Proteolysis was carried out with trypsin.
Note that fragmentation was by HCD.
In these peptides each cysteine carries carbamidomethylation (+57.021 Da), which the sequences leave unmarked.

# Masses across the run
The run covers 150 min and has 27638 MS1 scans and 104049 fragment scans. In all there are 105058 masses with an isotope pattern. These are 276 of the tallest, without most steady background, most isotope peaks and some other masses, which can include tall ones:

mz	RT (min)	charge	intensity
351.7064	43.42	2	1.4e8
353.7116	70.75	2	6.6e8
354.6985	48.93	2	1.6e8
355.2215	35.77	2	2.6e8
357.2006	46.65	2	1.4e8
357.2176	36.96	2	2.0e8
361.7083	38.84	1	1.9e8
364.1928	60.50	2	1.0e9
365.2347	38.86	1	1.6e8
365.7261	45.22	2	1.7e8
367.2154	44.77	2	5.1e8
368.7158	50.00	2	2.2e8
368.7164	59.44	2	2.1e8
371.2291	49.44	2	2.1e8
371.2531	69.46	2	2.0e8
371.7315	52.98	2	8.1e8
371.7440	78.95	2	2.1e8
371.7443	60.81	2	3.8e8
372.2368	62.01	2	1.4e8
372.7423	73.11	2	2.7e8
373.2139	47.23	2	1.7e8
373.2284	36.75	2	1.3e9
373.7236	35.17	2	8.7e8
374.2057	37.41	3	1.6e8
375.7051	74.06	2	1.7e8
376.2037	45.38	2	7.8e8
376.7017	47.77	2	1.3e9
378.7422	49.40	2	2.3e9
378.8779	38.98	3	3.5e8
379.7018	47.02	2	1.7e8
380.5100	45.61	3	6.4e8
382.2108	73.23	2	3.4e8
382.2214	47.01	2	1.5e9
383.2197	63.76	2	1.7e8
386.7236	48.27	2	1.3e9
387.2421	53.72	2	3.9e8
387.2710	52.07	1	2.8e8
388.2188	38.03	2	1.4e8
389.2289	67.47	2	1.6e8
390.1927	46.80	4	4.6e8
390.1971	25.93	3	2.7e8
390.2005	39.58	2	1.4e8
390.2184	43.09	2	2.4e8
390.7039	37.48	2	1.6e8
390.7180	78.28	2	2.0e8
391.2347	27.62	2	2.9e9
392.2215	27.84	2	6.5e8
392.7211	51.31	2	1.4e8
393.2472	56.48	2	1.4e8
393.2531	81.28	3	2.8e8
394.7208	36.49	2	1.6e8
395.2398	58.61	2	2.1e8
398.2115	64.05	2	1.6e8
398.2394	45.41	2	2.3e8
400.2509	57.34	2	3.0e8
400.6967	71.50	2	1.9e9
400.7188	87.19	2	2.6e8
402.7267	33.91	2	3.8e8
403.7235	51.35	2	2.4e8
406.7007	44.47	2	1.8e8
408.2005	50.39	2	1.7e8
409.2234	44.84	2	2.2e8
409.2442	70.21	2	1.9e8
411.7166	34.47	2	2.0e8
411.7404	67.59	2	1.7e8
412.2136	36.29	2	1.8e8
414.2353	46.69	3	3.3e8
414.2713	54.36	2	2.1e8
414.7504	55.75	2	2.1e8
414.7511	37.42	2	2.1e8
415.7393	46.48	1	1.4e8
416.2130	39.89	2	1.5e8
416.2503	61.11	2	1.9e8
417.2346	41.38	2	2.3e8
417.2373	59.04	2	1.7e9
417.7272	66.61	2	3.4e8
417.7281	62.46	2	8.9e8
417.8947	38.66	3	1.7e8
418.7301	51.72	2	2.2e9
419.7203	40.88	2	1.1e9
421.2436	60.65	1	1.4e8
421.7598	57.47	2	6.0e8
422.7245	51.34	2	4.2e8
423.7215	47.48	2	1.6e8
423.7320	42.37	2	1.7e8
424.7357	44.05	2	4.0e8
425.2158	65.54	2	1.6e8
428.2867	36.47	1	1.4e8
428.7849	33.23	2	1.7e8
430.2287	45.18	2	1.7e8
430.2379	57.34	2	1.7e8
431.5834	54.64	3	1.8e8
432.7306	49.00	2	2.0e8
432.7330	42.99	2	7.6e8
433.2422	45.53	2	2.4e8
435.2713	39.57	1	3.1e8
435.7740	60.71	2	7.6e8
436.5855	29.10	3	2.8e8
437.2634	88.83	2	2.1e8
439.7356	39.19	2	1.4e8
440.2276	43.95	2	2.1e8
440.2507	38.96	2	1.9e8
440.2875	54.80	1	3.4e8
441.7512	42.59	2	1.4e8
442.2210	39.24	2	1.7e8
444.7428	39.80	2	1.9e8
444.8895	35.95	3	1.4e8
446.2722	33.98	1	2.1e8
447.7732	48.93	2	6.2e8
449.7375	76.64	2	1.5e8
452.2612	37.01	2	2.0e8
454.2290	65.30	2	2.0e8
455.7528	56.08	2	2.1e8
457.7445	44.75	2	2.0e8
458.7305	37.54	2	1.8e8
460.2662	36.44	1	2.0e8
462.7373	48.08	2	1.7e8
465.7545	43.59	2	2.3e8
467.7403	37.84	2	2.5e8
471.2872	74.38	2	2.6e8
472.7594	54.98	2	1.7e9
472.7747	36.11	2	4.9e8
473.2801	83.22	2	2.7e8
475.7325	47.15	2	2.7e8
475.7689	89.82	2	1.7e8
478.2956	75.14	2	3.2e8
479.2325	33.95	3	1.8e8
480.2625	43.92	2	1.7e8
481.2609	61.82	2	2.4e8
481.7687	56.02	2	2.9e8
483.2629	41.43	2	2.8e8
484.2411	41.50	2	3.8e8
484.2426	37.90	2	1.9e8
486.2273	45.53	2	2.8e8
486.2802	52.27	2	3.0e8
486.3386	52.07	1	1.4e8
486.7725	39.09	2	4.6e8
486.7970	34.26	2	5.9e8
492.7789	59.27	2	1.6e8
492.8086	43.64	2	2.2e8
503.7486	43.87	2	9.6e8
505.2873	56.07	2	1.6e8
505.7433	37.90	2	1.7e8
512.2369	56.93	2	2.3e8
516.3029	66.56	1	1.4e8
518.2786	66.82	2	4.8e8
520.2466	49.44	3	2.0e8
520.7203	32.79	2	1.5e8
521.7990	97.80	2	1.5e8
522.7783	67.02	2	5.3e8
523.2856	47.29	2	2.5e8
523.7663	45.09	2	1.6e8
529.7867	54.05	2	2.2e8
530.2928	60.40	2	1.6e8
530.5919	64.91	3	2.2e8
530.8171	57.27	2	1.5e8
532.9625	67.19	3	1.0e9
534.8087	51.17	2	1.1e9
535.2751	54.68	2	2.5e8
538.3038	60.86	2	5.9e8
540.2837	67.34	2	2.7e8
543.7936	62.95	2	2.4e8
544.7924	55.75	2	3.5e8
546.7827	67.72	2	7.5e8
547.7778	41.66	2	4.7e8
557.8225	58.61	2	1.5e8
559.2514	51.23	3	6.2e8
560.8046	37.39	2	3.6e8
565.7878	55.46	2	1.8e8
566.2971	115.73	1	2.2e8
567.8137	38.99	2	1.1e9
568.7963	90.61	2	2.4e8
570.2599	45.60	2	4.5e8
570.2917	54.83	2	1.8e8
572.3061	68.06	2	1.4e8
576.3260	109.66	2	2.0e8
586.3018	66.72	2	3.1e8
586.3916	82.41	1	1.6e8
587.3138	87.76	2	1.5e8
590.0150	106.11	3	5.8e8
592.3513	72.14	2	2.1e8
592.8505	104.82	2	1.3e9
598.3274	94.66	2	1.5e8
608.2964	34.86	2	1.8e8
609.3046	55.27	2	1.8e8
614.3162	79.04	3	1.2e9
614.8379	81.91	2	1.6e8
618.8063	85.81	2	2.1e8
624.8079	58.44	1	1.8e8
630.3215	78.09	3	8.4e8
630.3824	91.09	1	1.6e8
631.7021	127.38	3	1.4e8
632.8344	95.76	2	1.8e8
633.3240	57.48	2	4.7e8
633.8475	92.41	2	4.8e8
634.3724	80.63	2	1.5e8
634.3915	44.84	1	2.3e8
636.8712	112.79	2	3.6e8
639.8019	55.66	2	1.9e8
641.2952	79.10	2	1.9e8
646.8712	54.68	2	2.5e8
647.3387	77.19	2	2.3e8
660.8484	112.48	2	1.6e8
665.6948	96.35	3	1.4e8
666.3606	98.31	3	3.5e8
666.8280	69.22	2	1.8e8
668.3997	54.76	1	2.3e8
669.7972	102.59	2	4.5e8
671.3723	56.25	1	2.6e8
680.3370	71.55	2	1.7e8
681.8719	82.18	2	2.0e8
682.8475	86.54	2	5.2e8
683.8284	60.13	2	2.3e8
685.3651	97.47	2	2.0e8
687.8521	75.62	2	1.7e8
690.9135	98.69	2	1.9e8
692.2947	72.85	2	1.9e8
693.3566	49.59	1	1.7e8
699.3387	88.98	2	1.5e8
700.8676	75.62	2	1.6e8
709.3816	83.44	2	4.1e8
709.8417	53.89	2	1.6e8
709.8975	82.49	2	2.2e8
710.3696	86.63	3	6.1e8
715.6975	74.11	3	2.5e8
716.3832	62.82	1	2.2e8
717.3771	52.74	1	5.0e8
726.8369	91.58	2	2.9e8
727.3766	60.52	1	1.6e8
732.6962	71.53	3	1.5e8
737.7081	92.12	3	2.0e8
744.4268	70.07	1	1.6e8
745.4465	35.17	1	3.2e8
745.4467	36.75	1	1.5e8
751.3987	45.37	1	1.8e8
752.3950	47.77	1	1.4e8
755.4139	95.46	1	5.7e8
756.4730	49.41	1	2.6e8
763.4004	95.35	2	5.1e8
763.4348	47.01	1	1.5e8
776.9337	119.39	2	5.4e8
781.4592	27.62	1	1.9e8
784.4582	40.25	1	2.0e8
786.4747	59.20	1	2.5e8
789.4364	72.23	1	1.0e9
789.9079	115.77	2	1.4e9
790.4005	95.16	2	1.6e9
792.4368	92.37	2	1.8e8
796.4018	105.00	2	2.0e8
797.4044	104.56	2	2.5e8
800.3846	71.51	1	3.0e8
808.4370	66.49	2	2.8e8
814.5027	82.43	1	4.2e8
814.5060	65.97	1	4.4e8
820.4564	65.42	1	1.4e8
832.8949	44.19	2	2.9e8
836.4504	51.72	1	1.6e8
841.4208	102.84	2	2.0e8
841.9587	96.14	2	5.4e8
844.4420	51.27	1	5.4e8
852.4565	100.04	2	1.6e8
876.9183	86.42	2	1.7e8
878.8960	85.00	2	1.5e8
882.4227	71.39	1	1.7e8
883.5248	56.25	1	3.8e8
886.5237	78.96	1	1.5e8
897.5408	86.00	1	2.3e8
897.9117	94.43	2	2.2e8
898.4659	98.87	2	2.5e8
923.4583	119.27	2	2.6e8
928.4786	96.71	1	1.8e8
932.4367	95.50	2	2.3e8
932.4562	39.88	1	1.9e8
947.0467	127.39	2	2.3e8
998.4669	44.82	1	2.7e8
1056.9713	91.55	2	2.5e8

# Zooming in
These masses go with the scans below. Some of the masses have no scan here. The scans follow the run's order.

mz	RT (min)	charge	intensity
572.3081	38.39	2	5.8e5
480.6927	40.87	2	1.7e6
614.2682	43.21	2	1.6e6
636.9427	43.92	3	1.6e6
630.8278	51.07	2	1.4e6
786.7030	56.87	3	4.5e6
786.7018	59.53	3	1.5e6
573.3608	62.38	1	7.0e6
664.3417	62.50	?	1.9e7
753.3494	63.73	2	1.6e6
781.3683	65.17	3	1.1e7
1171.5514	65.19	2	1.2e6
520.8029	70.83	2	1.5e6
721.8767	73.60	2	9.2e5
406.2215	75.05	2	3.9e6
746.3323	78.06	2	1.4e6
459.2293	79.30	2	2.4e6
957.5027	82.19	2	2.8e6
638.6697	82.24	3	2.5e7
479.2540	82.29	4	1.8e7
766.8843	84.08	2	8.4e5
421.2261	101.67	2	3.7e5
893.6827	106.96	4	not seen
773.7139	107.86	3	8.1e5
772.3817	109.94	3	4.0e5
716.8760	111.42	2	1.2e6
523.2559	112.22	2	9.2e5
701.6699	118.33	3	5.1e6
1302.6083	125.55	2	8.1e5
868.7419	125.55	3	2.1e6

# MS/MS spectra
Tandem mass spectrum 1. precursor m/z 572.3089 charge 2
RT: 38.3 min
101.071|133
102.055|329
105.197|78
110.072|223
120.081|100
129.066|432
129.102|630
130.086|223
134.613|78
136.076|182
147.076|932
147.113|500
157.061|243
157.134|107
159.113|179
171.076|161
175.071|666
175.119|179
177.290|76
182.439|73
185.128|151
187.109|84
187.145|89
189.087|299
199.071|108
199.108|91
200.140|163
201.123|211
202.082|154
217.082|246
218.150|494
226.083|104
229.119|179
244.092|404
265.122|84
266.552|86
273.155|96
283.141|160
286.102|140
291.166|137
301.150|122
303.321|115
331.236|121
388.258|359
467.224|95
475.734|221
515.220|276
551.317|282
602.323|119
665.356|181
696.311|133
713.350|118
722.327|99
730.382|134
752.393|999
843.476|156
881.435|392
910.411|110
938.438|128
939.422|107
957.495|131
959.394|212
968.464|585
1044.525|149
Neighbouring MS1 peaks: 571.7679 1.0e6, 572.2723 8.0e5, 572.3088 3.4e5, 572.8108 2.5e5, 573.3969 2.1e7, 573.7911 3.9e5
Proposed peptide: VSNIQNNLNK, probability 99%
Peaks accounted for:
147.113  y1 +K
602.323  y5
730.382  y6 +Q
843.476  y7 +I
957.495  y8 +N
1044.525  y9 +S
187.109  b2 +VS
301.150  b3 +N
129.102  y1-H2O
130.086  y1-NH3
713.350  y6-NH3
283.141  b3-H2O
159.113  a2
273.155  a3
101.071  Q immonium

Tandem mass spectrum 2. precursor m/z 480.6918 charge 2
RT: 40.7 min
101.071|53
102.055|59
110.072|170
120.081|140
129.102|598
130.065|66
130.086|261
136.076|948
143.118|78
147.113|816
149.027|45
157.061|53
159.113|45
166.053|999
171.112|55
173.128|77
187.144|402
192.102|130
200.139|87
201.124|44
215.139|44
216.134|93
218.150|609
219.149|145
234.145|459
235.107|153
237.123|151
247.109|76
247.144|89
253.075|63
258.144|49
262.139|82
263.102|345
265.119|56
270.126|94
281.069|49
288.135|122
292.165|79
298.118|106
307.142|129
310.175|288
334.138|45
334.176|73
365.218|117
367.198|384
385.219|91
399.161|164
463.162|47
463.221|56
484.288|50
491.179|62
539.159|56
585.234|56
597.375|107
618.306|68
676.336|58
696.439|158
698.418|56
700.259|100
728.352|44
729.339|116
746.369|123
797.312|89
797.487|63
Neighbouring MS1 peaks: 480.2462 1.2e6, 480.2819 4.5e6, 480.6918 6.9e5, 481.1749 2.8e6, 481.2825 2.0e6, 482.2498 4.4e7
Proposed peptide: YPDYDCK, probability 95%
Peaks accounted for:
147.113  y1 +K
307.142  y2 +C
585.234  y4 +YD
700.259  y5 +D
797.312  y6 +P
399.161  y6++
129.102  y1-H2O
130.086  y1-NH3
491.179  PDYD internal
136.076  Y immonium

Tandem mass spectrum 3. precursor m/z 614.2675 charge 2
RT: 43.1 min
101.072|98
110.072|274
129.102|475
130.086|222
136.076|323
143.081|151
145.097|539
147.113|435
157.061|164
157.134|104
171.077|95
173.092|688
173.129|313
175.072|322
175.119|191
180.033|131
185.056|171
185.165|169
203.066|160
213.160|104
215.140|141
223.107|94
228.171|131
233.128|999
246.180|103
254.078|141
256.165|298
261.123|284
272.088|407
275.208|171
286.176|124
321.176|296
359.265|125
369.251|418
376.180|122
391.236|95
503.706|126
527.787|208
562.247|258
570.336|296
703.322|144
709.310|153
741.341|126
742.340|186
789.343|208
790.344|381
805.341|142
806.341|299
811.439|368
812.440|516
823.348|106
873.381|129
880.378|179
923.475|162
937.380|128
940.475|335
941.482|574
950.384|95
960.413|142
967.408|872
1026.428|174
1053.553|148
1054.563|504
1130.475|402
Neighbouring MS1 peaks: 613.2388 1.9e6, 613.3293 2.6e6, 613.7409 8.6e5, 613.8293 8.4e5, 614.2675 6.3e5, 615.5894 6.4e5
Proposed peptide: PYSGNFGENDK, probability 99%
Peaks accounted for:
147.113  y1 +K
376.180  y3 +ND
562.247  y5 +GE
709.310  y6 +F
823.348  y7 +N
880.378  y8 +G
967.408  y9 +S
1130.475  y10 +Y
261.123  b2 +PY
129.102  y1-H2O
130.086  y1-NH3
805.341  y7-H2O
806.341  y7-NH3
950.384  y9-NH3
233.128  a2
136.076  Y immonium

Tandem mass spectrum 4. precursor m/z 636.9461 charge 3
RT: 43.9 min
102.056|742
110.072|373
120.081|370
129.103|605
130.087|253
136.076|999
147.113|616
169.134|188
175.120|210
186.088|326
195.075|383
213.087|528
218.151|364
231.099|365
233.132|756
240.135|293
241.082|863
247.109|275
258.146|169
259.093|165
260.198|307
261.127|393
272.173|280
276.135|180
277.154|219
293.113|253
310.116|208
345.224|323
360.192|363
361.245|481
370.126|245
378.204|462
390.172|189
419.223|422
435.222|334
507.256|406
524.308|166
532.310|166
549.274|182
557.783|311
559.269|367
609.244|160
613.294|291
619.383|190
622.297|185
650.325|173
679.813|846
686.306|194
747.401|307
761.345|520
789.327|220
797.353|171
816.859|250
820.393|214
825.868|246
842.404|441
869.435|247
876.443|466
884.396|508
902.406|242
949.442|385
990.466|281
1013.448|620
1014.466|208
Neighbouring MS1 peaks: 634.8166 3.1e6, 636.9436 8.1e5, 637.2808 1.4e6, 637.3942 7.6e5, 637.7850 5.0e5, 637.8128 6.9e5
Proposed peptide: EEEYDETHETNISNAK, probability 90%
Peaks accounted for:
147.113  y1 +K
218.151  y2 +A
419.223  y4 +SN
532.310  y5 +I
747.401  y7 +TN
876.443  y8 +E
507.256  y9++ +H
557.783  y10++ +T
622.297  y11++ +E
679.813  y12++ +D
761.345  y13++ +Y
825.868  y14++ +E
259.093  b2 +EE
129.103  y1-H2O
130.087  y1-NH3
258.146  y5-NH3++
613.294  y11-H2O++
816.859  y14-H2O++
241.082  b2-H2O
370.126  b3-H2O
102.056  a1
231.099  a2
186.088  NA internal
293.113  EY internal
110.072  H immonium
136.076  Y immonium

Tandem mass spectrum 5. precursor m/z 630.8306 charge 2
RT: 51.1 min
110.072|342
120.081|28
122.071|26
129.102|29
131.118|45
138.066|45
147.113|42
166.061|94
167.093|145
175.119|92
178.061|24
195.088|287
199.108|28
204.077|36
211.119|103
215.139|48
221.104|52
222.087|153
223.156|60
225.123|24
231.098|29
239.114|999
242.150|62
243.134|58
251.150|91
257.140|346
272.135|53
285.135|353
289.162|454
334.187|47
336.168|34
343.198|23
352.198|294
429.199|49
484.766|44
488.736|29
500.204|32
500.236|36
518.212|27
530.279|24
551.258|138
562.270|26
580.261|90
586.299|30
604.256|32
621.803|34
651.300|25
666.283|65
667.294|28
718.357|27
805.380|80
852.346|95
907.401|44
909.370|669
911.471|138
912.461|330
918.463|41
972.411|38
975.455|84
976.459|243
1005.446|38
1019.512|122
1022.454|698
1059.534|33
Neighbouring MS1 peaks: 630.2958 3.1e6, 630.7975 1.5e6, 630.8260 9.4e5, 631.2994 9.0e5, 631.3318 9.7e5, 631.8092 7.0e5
Proposed peptide: LQTLSQDVNSR, probability 90%
Peaks accounted for:
175.119  y1 +R
805.380  y7
918.463  y8 +L
1019.512  y9 +T
242.150  b2 +LQ
343.198  b3 +T
225.123  b2-NH3

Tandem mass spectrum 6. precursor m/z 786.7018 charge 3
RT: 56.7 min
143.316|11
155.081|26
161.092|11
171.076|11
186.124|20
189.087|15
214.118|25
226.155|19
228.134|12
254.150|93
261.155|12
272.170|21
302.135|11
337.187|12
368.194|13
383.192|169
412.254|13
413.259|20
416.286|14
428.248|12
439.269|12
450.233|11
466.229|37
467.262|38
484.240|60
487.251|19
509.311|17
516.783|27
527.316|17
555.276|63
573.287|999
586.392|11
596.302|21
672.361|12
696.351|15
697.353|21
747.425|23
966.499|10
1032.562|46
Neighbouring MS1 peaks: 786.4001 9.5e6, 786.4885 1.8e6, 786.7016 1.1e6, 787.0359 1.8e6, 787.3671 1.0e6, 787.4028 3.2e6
Proposed peptide: STSTTNDM(+15.99)ITEEPTSPHQIPR, probability 90%
Peaks accounted for:
272.170  y2 +PR
747.425  y6
1032.562  y9 +PTS
516.783  y9++
696.351  y12++ +TEE
189.087  b2 +ST
171.076  b2-H2O
161.092  a2

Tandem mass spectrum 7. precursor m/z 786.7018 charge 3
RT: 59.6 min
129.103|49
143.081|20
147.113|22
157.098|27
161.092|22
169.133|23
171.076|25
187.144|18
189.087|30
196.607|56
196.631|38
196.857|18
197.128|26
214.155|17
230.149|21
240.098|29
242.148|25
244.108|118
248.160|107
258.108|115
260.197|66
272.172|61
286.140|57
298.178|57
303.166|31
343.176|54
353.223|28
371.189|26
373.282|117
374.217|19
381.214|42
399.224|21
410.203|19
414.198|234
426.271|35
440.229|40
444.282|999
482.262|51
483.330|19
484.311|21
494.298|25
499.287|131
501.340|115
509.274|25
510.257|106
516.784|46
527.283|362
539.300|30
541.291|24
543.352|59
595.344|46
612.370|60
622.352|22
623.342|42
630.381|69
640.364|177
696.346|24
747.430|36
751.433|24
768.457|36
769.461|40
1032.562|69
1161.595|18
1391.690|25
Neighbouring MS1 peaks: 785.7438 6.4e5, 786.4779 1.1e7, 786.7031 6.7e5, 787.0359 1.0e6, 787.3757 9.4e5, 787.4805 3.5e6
Same precursor as scan 6, but 3 min later. Shared peaks include that scan's b2, y2, y6, y9, y9++ and y12++.
Proposed peptide: STSTTNDM(+15.99)ITEEPTSPHQIPR, probability 85%
Peaks accounted for:
272.172  y2 +PR
747.430  y6
374.217  y6++
1032.562  y9 +PTS
516.784  y9++
1161.595  y10 +E
1391.690  y12 +TE
696.346  y12++
189.087  b2 +ST
171.076  b2-H2O
258.108  b3-H2O
161.092  a2

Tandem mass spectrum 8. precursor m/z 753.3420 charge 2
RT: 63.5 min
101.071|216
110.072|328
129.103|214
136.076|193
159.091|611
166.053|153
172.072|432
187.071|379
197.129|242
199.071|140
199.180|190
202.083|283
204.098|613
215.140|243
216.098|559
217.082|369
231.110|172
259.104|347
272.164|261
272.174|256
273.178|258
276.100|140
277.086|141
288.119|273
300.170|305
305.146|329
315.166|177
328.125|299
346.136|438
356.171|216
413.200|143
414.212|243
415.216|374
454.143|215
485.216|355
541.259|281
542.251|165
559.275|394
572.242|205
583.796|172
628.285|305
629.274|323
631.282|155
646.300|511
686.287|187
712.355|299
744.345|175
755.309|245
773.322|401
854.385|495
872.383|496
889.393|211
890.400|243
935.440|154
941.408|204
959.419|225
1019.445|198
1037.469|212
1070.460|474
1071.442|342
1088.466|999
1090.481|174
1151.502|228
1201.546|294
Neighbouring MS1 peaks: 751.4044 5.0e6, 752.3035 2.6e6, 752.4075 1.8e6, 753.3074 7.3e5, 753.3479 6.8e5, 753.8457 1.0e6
Proposed peptide: AFHESNSVSEITNA, probability 90%
Peaks accounted for:
204.098  y2 +NA
305.146  y3 +T
356.171  b3 +AFH
485.216  b4 +E
572.242  b5 +S
686.287  b6 +N
773.322  b7 +S
872.383  b8 +V
959.419  b9 +S
1088.466  b10 +E
1201.546  b11 +I
187.071  y2-NH3
288.119  y3-NH3
755.309  b7-H2O
854.385  b8-H2O
941.408  b9-H2O
1070.460  b10-H2O
1071.442  b10-NH3
744.345  parent-H2O++
110.072  H immonium

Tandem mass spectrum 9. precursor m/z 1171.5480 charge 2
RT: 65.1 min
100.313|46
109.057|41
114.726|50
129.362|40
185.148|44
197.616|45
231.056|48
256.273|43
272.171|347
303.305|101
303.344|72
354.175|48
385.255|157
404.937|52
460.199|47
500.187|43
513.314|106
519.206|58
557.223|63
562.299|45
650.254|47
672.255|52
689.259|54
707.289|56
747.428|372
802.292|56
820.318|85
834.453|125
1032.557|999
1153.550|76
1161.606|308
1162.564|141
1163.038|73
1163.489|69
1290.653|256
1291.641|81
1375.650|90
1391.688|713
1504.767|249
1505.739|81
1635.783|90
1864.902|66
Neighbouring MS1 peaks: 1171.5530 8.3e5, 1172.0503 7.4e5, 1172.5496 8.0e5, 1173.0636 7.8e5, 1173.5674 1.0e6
Compared with scan 6, the neutral mass is about 16.00 Da lighter. Recurring here: scan 6's y2, y6 and y9.
Proposed peptide: STSTTNDMITEEPTSPHQIPR, probability 99%
Peaks accounted for:
272.171  y2 +PR
385.255  y3 +I
513.314  y4 +Q
747.428  y6 +PH
834.453  y7 +S
1032.557  y9 +PT
1161.606  y10 +E
1290.653  y11 +E
1391.688  y12 +T
1504.767  y13 +I
1635.783  y14 +M
1864.902  y16 +ND
707.289  b7
460.199  b5-H2O
820.318  b8-H2O
1163.489  b11-H2O
1162.564  parent-H2O++
1163.038  parent-NH3++

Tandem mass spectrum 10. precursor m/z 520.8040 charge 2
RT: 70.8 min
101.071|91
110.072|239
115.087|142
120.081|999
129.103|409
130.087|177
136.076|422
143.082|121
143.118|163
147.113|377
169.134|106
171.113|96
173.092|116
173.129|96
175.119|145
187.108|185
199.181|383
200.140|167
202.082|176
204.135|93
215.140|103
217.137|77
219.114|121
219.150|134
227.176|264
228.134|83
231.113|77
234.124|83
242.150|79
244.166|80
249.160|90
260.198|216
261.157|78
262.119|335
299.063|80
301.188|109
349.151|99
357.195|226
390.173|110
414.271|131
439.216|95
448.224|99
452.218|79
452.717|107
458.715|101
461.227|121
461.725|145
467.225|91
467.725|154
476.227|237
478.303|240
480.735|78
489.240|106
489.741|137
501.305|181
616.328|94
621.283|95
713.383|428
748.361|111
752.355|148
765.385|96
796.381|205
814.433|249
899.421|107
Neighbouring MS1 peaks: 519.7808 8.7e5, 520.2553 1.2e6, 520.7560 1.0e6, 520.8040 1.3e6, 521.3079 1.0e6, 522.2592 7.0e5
Proposed peptide: LLTPDSPIGK, probability 99%
Peaks accounted for:
147.113  y1 +K
204.135  y2 +G
414.271  y4 +PI
501.305  y5 +S
616.328  y6 +D
713.383  y7 +P
357.195  y7++
814.433  y8 +T
227.176  b2 +LL
129.103  y1-H2O
130.087  y1-NH3
187.108  y2-NH3
242.150  y5-H2O++
199.181  a2

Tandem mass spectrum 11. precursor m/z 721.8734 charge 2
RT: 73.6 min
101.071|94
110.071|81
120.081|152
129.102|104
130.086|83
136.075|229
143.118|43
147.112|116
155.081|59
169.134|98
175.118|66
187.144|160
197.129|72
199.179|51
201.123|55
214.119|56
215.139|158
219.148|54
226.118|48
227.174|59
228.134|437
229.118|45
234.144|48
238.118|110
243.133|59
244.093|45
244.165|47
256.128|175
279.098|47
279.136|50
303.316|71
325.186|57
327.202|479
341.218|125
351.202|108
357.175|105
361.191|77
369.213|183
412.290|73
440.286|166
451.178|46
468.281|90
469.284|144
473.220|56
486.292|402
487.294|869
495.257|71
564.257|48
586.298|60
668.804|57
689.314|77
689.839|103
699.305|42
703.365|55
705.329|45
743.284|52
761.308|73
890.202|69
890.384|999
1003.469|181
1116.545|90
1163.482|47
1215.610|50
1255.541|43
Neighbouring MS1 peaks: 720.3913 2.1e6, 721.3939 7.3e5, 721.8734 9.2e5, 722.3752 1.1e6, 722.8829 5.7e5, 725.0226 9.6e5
Proposed peptide: LNVLIPNDSNSEK, probability 90%
Peaks accounted for:
147.112  y1 +K
564.257  y5
890.384  y8 +PND
1003.469  y9 +I
1116.545  y10 +L
1215.610  y11 +V
228.134  b2 +LN
327.202  b3 +V
440.286  b4 +L
129.102  y1-H2O
130.086  y1-NH3
412.290  a4
325.186  IPN internal

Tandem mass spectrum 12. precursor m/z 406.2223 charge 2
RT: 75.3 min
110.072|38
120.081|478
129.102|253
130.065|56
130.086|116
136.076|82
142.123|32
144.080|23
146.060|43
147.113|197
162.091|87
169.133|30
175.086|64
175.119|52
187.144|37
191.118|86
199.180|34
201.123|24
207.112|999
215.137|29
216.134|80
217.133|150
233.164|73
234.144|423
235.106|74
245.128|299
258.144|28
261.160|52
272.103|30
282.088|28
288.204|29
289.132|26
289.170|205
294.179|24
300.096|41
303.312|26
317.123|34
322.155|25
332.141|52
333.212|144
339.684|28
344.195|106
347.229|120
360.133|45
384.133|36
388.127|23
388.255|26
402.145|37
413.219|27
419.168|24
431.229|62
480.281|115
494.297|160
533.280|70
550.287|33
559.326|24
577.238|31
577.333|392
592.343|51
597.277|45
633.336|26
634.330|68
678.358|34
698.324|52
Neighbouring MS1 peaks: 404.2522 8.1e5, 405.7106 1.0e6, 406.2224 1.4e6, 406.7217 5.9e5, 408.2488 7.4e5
Proposed peptide: SFPFVSK, probability 85%
Peaks accounted for:
147.113  y1 +K
234.144  y2 +S
333.212  y3 +V
480.281  y4 +F
577.333  y5 +P
289.170  y5++
235.106  b2 +SF
129.102  y1-H2O
130.086  y1-NH3
216.134  y2-H2O
559.326  y5-H2O
207.112  a2
217.133  FP-CO internal
245.128  FP internal
344.195  PFV internal
431.229  PFVS internal
120.081  F immonium

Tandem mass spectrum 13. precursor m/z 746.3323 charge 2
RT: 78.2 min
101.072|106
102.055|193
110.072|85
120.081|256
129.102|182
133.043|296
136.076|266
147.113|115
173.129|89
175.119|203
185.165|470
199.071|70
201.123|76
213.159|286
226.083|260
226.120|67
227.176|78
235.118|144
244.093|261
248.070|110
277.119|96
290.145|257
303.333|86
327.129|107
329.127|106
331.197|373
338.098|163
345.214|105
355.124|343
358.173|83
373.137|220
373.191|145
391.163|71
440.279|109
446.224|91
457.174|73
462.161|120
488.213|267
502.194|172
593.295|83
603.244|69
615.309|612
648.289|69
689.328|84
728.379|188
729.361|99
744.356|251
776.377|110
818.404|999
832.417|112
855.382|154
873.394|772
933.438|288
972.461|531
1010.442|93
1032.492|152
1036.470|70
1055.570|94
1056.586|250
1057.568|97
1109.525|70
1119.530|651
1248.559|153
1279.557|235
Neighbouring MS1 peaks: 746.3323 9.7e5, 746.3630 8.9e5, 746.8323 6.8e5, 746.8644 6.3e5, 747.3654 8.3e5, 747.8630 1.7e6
Proposed peptide: ENEFVEEPLDDR, probability 99%
Peaks accounted for:
175.119  y1 +R
290.145  y2 +D
615.309  y5 +PLD
744.356  y6 +E
873.394  y7 +E
972.461  y8 +V
1119.530  y9 +F
244.093  b2 +EN
373.137  b3 +E
855.382  y7-H2O
226.083  b2-H2O
355.124  b3-H2O
502.194  b4-H2O
102.055  a1
277.119  EF internal
391.163  NEF internal
120.081  F immonium

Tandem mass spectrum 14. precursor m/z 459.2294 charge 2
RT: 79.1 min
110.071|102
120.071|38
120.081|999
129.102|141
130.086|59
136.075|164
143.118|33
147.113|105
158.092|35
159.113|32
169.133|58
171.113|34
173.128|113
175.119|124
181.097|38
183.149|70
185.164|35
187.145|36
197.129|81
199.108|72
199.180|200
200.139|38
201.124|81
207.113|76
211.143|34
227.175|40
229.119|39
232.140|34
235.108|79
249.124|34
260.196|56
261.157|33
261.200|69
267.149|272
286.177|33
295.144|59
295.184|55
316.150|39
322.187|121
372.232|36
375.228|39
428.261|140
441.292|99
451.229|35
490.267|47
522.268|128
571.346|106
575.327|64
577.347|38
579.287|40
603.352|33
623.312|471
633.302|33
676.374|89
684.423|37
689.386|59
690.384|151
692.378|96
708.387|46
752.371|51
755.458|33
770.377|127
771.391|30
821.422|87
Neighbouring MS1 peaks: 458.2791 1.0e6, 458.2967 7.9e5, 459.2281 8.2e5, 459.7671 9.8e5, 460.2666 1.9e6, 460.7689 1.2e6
Proposed peptide: FFTAEFR, probability 99%
Peaks accounted for:
175.119  y1 +R
322.187  y2 +F
451.229  y3 +E
522.268  y4 +A
623.312  y5 +T
770.377  y6 +F
295.144  b2 +FF
158.092  y1-NH3
752.371  y6-H2O
267.149  a2
249.124  FT internal
120.081  F immonium

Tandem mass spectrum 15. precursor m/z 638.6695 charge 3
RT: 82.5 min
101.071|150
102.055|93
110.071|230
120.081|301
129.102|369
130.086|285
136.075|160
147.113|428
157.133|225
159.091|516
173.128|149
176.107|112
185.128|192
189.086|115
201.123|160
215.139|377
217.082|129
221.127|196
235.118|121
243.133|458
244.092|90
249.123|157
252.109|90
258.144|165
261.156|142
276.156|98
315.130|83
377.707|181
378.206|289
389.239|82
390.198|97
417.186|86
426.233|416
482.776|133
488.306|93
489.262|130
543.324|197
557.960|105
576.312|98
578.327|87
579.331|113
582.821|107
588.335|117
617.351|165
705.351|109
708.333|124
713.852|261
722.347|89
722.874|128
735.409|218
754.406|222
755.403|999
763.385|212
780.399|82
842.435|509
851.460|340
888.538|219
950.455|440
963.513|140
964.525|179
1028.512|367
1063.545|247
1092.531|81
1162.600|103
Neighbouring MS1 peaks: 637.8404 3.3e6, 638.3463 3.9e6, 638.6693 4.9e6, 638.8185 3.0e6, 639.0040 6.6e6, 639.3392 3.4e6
Proposed peptide: LEINHDLDLPHEVIEK, probability 99%
Peaks accounted for:
147.113  y1 +K
276.156  y2 +E
389.239  y3 +I
488.306  y4 +V
617.351  y5 +E
754.406  y6 +H
377.707  y6++
851.460  y7 +P
426.233  y7++
482.776  y8++ +L
722.874  y12++
557.960  y14+++ +IN
243.133  b2 +LE
722.347  b6
950.455  b8 +LD
1063.545  b9 +L
713.852  b12++ +PHE
763.385  b13++ +V
129.102  y1-H2O
130.086  y1-NH3
258.144  y2-H2O
215.139  a2
576.312  PHEVI internal
705.351  PHEVIE internal
102.055  E immonium
110.071  H immonium
Likely also present: IAQDIFVVENK (2+, m/z 638.35): b2 185.128, y2 261.156, y3 390.198, y4 489.262, y5 588.335, y8 963.513

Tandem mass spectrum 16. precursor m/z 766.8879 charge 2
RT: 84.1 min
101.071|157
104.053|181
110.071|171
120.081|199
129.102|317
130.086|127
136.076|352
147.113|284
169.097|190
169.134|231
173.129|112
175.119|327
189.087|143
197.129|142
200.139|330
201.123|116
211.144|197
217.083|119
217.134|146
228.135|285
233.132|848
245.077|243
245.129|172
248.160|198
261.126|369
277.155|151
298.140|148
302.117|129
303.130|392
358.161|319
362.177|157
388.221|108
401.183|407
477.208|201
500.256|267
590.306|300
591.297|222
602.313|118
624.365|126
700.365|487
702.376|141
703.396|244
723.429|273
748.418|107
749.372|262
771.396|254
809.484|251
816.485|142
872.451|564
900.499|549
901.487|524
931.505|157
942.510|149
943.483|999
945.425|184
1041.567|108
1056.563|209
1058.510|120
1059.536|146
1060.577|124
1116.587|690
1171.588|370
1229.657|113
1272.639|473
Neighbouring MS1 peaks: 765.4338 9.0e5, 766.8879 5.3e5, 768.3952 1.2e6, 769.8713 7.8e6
Proposed peptide: M(+15.99)ITDIATAPAEIDR, probability 99%
Peaks accounted for:
175.119  y1 +R
700.365  y6
771.396  y7 +A
872.451  y8 +T
943.483  y9 +A
1056.563  y10 +I
1171.588  y11 +D
1272.639  y12 +T
261.126  b2 +M(+15.99)I
362.177  b3 +T
477.208  b4 +D
197.129  b2-CH4SO
233.132  a2
298.140  PAE internal
358.161  EID internal
104.053  M immonium

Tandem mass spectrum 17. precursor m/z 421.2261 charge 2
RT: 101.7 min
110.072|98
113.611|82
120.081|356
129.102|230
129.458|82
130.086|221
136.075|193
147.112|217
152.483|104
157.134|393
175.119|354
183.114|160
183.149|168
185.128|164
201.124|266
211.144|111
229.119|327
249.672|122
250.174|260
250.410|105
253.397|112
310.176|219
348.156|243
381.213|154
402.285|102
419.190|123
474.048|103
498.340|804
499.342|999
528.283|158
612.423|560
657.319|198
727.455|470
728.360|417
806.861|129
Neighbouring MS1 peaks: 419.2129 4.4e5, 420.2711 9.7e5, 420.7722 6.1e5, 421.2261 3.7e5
Proposed peptide: IAEFAYK, probability 99%
Peaks accounted for:
147.112  y1 +K
310.176  y2 +Y
381.213  y3 +A
528.283  y4 +F
657.319  y5 +E
728.360  y6 +A
185.128  b2 +IA
129.102  y1-H2O
130.086  y1-NH3
157.134  a2
348.156  AEF internal
419.190  AEFA internal
120.081  F immonium
136.075  Y immonium

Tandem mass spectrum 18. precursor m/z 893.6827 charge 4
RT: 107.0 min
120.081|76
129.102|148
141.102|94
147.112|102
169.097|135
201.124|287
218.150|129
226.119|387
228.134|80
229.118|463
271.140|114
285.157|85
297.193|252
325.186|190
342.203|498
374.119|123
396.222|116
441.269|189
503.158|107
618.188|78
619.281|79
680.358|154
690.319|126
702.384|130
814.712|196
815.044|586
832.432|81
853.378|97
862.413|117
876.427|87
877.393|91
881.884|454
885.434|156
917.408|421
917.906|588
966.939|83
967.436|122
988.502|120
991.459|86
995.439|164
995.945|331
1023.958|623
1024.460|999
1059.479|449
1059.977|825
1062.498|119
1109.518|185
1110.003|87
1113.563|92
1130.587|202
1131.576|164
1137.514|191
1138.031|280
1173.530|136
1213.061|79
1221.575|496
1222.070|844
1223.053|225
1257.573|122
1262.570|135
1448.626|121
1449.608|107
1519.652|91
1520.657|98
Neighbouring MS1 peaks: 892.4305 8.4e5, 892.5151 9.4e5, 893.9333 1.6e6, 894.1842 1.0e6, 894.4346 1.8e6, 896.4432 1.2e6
Proposed peptide: DLLVNFSAGAAAPAGVAGGVAGGEAGEAEAEKEEEEAK, probability 99%
Peaks accounted for:
147.112  y1 +K
218.150  y2 +A
862.413  y7
991.459  y8 +E
1062.498  y9 +A
1262.570  y11 +AE
1448.626  y13 +GE
1519.652  y14 +A
853.378  y16++ +GE
881.884  y17++ +G
917.408  y18++ +A
966.939  y19++ +V
995.439  y20++ +G
1023.958  y21++ +G
1059.479  y22++ +A
1137.514  y24++ +GV
1221.575  y26++ +PA
814.712  y26+++
229.118  b2 +DL
342.203  b3 +L
441.269  b4 +V
702.384  b6 +NF
988.502  b10
1130.587  b12 +AA
129.102  y1-H2O
1173.530  y10-H2O
1213.061  y26-NH3++
1113.563  b12-NH3
201.124  a2
141.102  AP-CO internal
169.097  AP internal
226.119  PAG internal
228.134  AGV internal
271.140  AGAA internal
285.157  GVAG internal
325.186  PAGV internal
396.222  PAGVA internal
120.081  F immonium
917.906  y18++ M+1
967.436  y19++ M+1
995.945  y20++ M+1
1024.460  y21++ M+1
1059.977  y22++ M+1
1222.070  y26++ M+1
1520.657  y14 M+1

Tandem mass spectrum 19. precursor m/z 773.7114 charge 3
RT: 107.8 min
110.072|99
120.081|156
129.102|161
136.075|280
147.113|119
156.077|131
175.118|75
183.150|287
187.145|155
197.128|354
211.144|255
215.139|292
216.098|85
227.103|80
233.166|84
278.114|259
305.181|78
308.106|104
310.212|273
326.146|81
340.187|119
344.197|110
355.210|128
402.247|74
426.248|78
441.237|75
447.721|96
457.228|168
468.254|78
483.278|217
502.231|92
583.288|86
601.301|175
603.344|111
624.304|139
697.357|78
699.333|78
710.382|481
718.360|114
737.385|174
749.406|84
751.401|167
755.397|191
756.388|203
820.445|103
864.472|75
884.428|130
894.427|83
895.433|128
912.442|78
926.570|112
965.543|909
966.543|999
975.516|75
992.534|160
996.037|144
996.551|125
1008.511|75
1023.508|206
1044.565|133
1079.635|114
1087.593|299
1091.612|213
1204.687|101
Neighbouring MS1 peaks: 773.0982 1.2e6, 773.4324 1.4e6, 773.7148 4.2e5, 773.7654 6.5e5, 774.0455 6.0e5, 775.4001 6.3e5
Proposed peptide: YNLPNGGPAPESVTNAIW(+3.99)EASK, probability 40%
Peaks accounted for:
147.113  y1 +K
305.181  y3 +AS
624.304  y5 +W(+3.99)E
737.385  y6 +I
1023.508  y9 +TNA
718.360  y13++
278.114  b2 +YN
884.428  b9
129.102  y1-H2O
136.075  Y immonium

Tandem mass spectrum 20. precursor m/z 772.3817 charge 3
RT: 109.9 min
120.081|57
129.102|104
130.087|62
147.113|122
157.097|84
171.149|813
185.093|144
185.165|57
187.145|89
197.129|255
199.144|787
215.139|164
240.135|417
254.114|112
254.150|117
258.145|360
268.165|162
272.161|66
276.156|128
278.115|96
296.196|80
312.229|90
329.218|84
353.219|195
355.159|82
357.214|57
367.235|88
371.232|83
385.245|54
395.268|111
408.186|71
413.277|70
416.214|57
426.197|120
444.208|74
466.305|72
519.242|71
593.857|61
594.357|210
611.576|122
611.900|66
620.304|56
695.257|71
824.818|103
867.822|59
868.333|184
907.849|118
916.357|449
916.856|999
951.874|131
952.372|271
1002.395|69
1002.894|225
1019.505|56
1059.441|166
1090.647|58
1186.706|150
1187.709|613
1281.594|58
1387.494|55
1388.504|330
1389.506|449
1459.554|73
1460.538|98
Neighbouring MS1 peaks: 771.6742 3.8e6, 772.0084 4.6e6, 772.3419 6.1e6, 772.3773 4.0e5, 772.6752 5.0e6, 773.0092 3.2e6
Proposed peptide: YNLPNGGPAPESVTNAIWEASK, probability 60%
Peaks accounted for:
147.113  y1 +K
620.304  y5
1019.505  y9
278.115  b2 +YN
129.102  y1-H2O
130.087  y1-NH3
416.214  y4-H2O

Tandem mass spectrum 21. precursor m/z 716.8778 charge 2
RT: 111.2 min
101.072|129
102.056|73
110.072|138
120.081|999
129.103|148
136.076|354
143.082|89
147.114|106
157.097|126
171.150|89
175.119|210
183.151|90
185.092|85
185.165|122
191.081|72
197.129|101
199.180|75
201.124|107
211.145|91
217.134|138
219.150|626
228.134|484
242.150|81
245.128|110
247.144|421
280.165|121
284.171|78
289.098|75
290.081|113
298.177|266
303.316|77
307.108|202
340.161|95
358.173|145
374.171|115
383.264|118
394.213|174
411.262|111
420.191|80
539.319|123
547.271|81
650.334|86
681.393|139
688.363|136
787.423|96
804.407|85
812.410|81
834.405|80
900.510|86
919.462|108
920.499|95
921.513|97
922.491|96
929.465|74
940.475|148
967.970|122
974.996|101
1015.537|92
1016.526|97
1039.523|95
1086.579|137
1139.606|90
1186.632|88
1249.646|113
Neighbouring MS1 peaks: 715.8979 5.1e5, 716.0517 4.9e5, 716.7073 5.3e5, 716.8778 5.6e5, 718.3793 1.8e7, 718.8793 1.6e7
Proposed peptide: VFFVSGDPLLHTT, probability 80%
Peaks accounted for:
358.173  y3 +HTT
681.393  y6 +PLL
940.475  y9 +SGD
247.144  b2 +VF
394.213  b3 +F
102.056  y1-H2O
340.161  y3-H2O
219.150  a2
110.072  H immonium
120.081  F immonium

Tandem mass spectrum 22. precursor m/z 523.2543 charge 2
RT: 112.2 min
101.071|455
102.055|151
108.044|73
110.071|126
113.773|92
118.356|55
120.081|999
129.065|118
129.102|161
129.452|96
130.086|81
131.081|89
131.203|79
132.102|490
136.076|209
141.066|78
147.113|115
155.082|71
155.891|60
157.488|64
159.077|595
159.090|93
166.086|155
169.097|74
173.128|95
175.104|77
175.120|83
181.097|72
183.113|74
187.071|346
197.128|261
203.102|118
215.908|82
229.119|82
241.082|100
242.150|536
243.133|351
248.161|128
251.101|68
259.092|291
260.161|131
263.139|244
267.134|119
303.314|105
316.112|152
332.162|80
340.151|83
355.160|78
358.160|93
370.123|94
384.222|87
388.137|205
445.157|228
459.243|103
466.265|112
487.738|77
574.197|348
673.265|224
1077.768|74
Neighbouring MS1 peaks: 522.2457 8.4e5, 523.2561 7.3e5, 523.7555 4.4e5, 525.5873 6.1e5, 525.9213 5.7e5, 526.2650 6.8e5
Proposed peptide: DAEEEVLQI, probability 99%
Peaks accounted for:
132.102  y1 +I
260.161  y2 +Q
187.071  b2 +DA
316.112  b3 +E
445.157  b4 +E
574.197  b5 +E
673.265  b6 +V
242.150  y2-H2O
243.133  y2-NH3
159.077  a2
340.151  EEV-H2O internal
358.160  EEV internal
370.123  EEE-H2O internal
388.137  EEE internal
101.071  Q immonium
102.055  E immonium

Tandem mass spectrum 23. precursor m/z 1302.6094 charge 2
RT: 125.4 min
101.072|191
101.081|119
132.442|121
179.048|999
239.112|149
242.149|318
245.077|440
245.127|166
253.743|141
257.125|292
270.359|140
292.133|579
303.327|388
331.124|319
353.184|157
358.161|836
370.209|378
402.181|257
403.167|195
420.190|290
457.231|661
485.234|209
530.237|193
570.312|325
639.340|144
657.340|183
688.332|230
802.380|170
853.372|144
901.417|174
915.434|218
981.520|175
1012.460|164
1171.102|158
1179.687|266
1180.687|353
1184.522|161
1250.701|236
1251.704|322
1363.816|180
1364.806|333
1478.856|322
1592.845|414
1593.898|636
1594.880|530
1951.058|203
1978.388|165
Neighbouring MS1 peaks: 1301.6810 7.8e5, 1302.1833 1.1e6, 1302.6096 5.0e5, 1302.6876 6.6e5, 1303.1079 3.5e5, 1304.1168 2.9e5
Proposed peptide: DEIVLSGNSVEDVSQNAADLQQIC, probability 90%
Peaks accounted for:
179.048  y1 +C
292.133  y2 +I
420.190  y3 +Q
245.077  b2 +DE
358.161  b3 +I
457.231  b4 +V
570.312  b5 +L
657.340  b6 +S
915.434  b9 +GNS
402.181  y3-H2O
403.167  y3-NH3
530.237  y4-H2O
901.417  y8-NH3
639.340  b6-H2O
257.125  NAA internal
370.209  LQQ internal
485.234  DLQQ internal
101.072  Q immonium

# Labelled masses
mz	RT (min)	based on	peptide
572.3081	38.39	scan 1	VSNIQNNLNK
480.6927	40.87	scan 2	YPDYDCK
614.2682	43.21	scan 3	PYSGNFGENDK
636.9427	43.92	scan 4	EEEYDETHETNISNAK
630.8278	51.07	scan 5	LQTLSQDVNSR
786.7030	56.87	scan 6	STSTTNDM(+15.99)ITEEPTSPHQIPR
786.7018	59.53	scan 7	STSTTNDM(+15.99)ITEEPTSPHQIPR
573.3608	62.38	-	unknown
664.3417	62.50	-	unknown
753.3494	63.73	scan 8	AFHESNSVSEITNA
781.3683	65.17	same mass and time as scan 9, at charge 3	STSTTNDMITEEPTSPHQIPR
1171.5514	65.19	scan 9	STSTTNDMITEEPTSPHQIPR
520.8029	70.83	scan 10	LLTPDSPIGK
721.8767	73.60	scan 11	LNVLIPNDSNSEK
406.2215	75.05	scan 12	SFPFVSK
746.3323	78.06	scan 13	ENEFVEEPLDDR
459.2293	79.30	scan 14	FFTAEFR
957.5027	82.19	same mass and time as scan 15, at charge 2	LEINHDLDLPHEVIEK
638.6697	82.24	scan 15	LEINHDLDLPHEVIEK
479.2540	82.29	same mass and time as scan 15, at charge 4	LEINHDLDLPHEVIEK
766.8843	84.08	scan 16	M(+15.99)ITDIATAPAEIDR
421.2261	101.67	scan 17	IAEFAYK
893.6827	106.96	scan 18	DLLVNFSAGAAAPAGVAGGVAGGEAGEAEAEKEEEEAK
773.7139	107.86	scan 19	YNLPNGGPAPESVTNAIW(+3.99)EASK (only a guess)
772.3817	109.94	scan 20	YNLPNGGPAPESVTNAIWEASK (uncertain)
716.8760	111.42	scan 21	VFFVSGDPLLHTT (uncertain)
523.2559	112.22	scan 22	DAEEEVLQI
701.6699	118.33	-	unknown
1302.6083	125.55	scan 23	DEIVLSGNSVEDVSQNAADLQQIC
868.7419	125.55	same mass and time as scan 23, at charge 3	DEIVLSGNSVEDVSQNAADLQQIC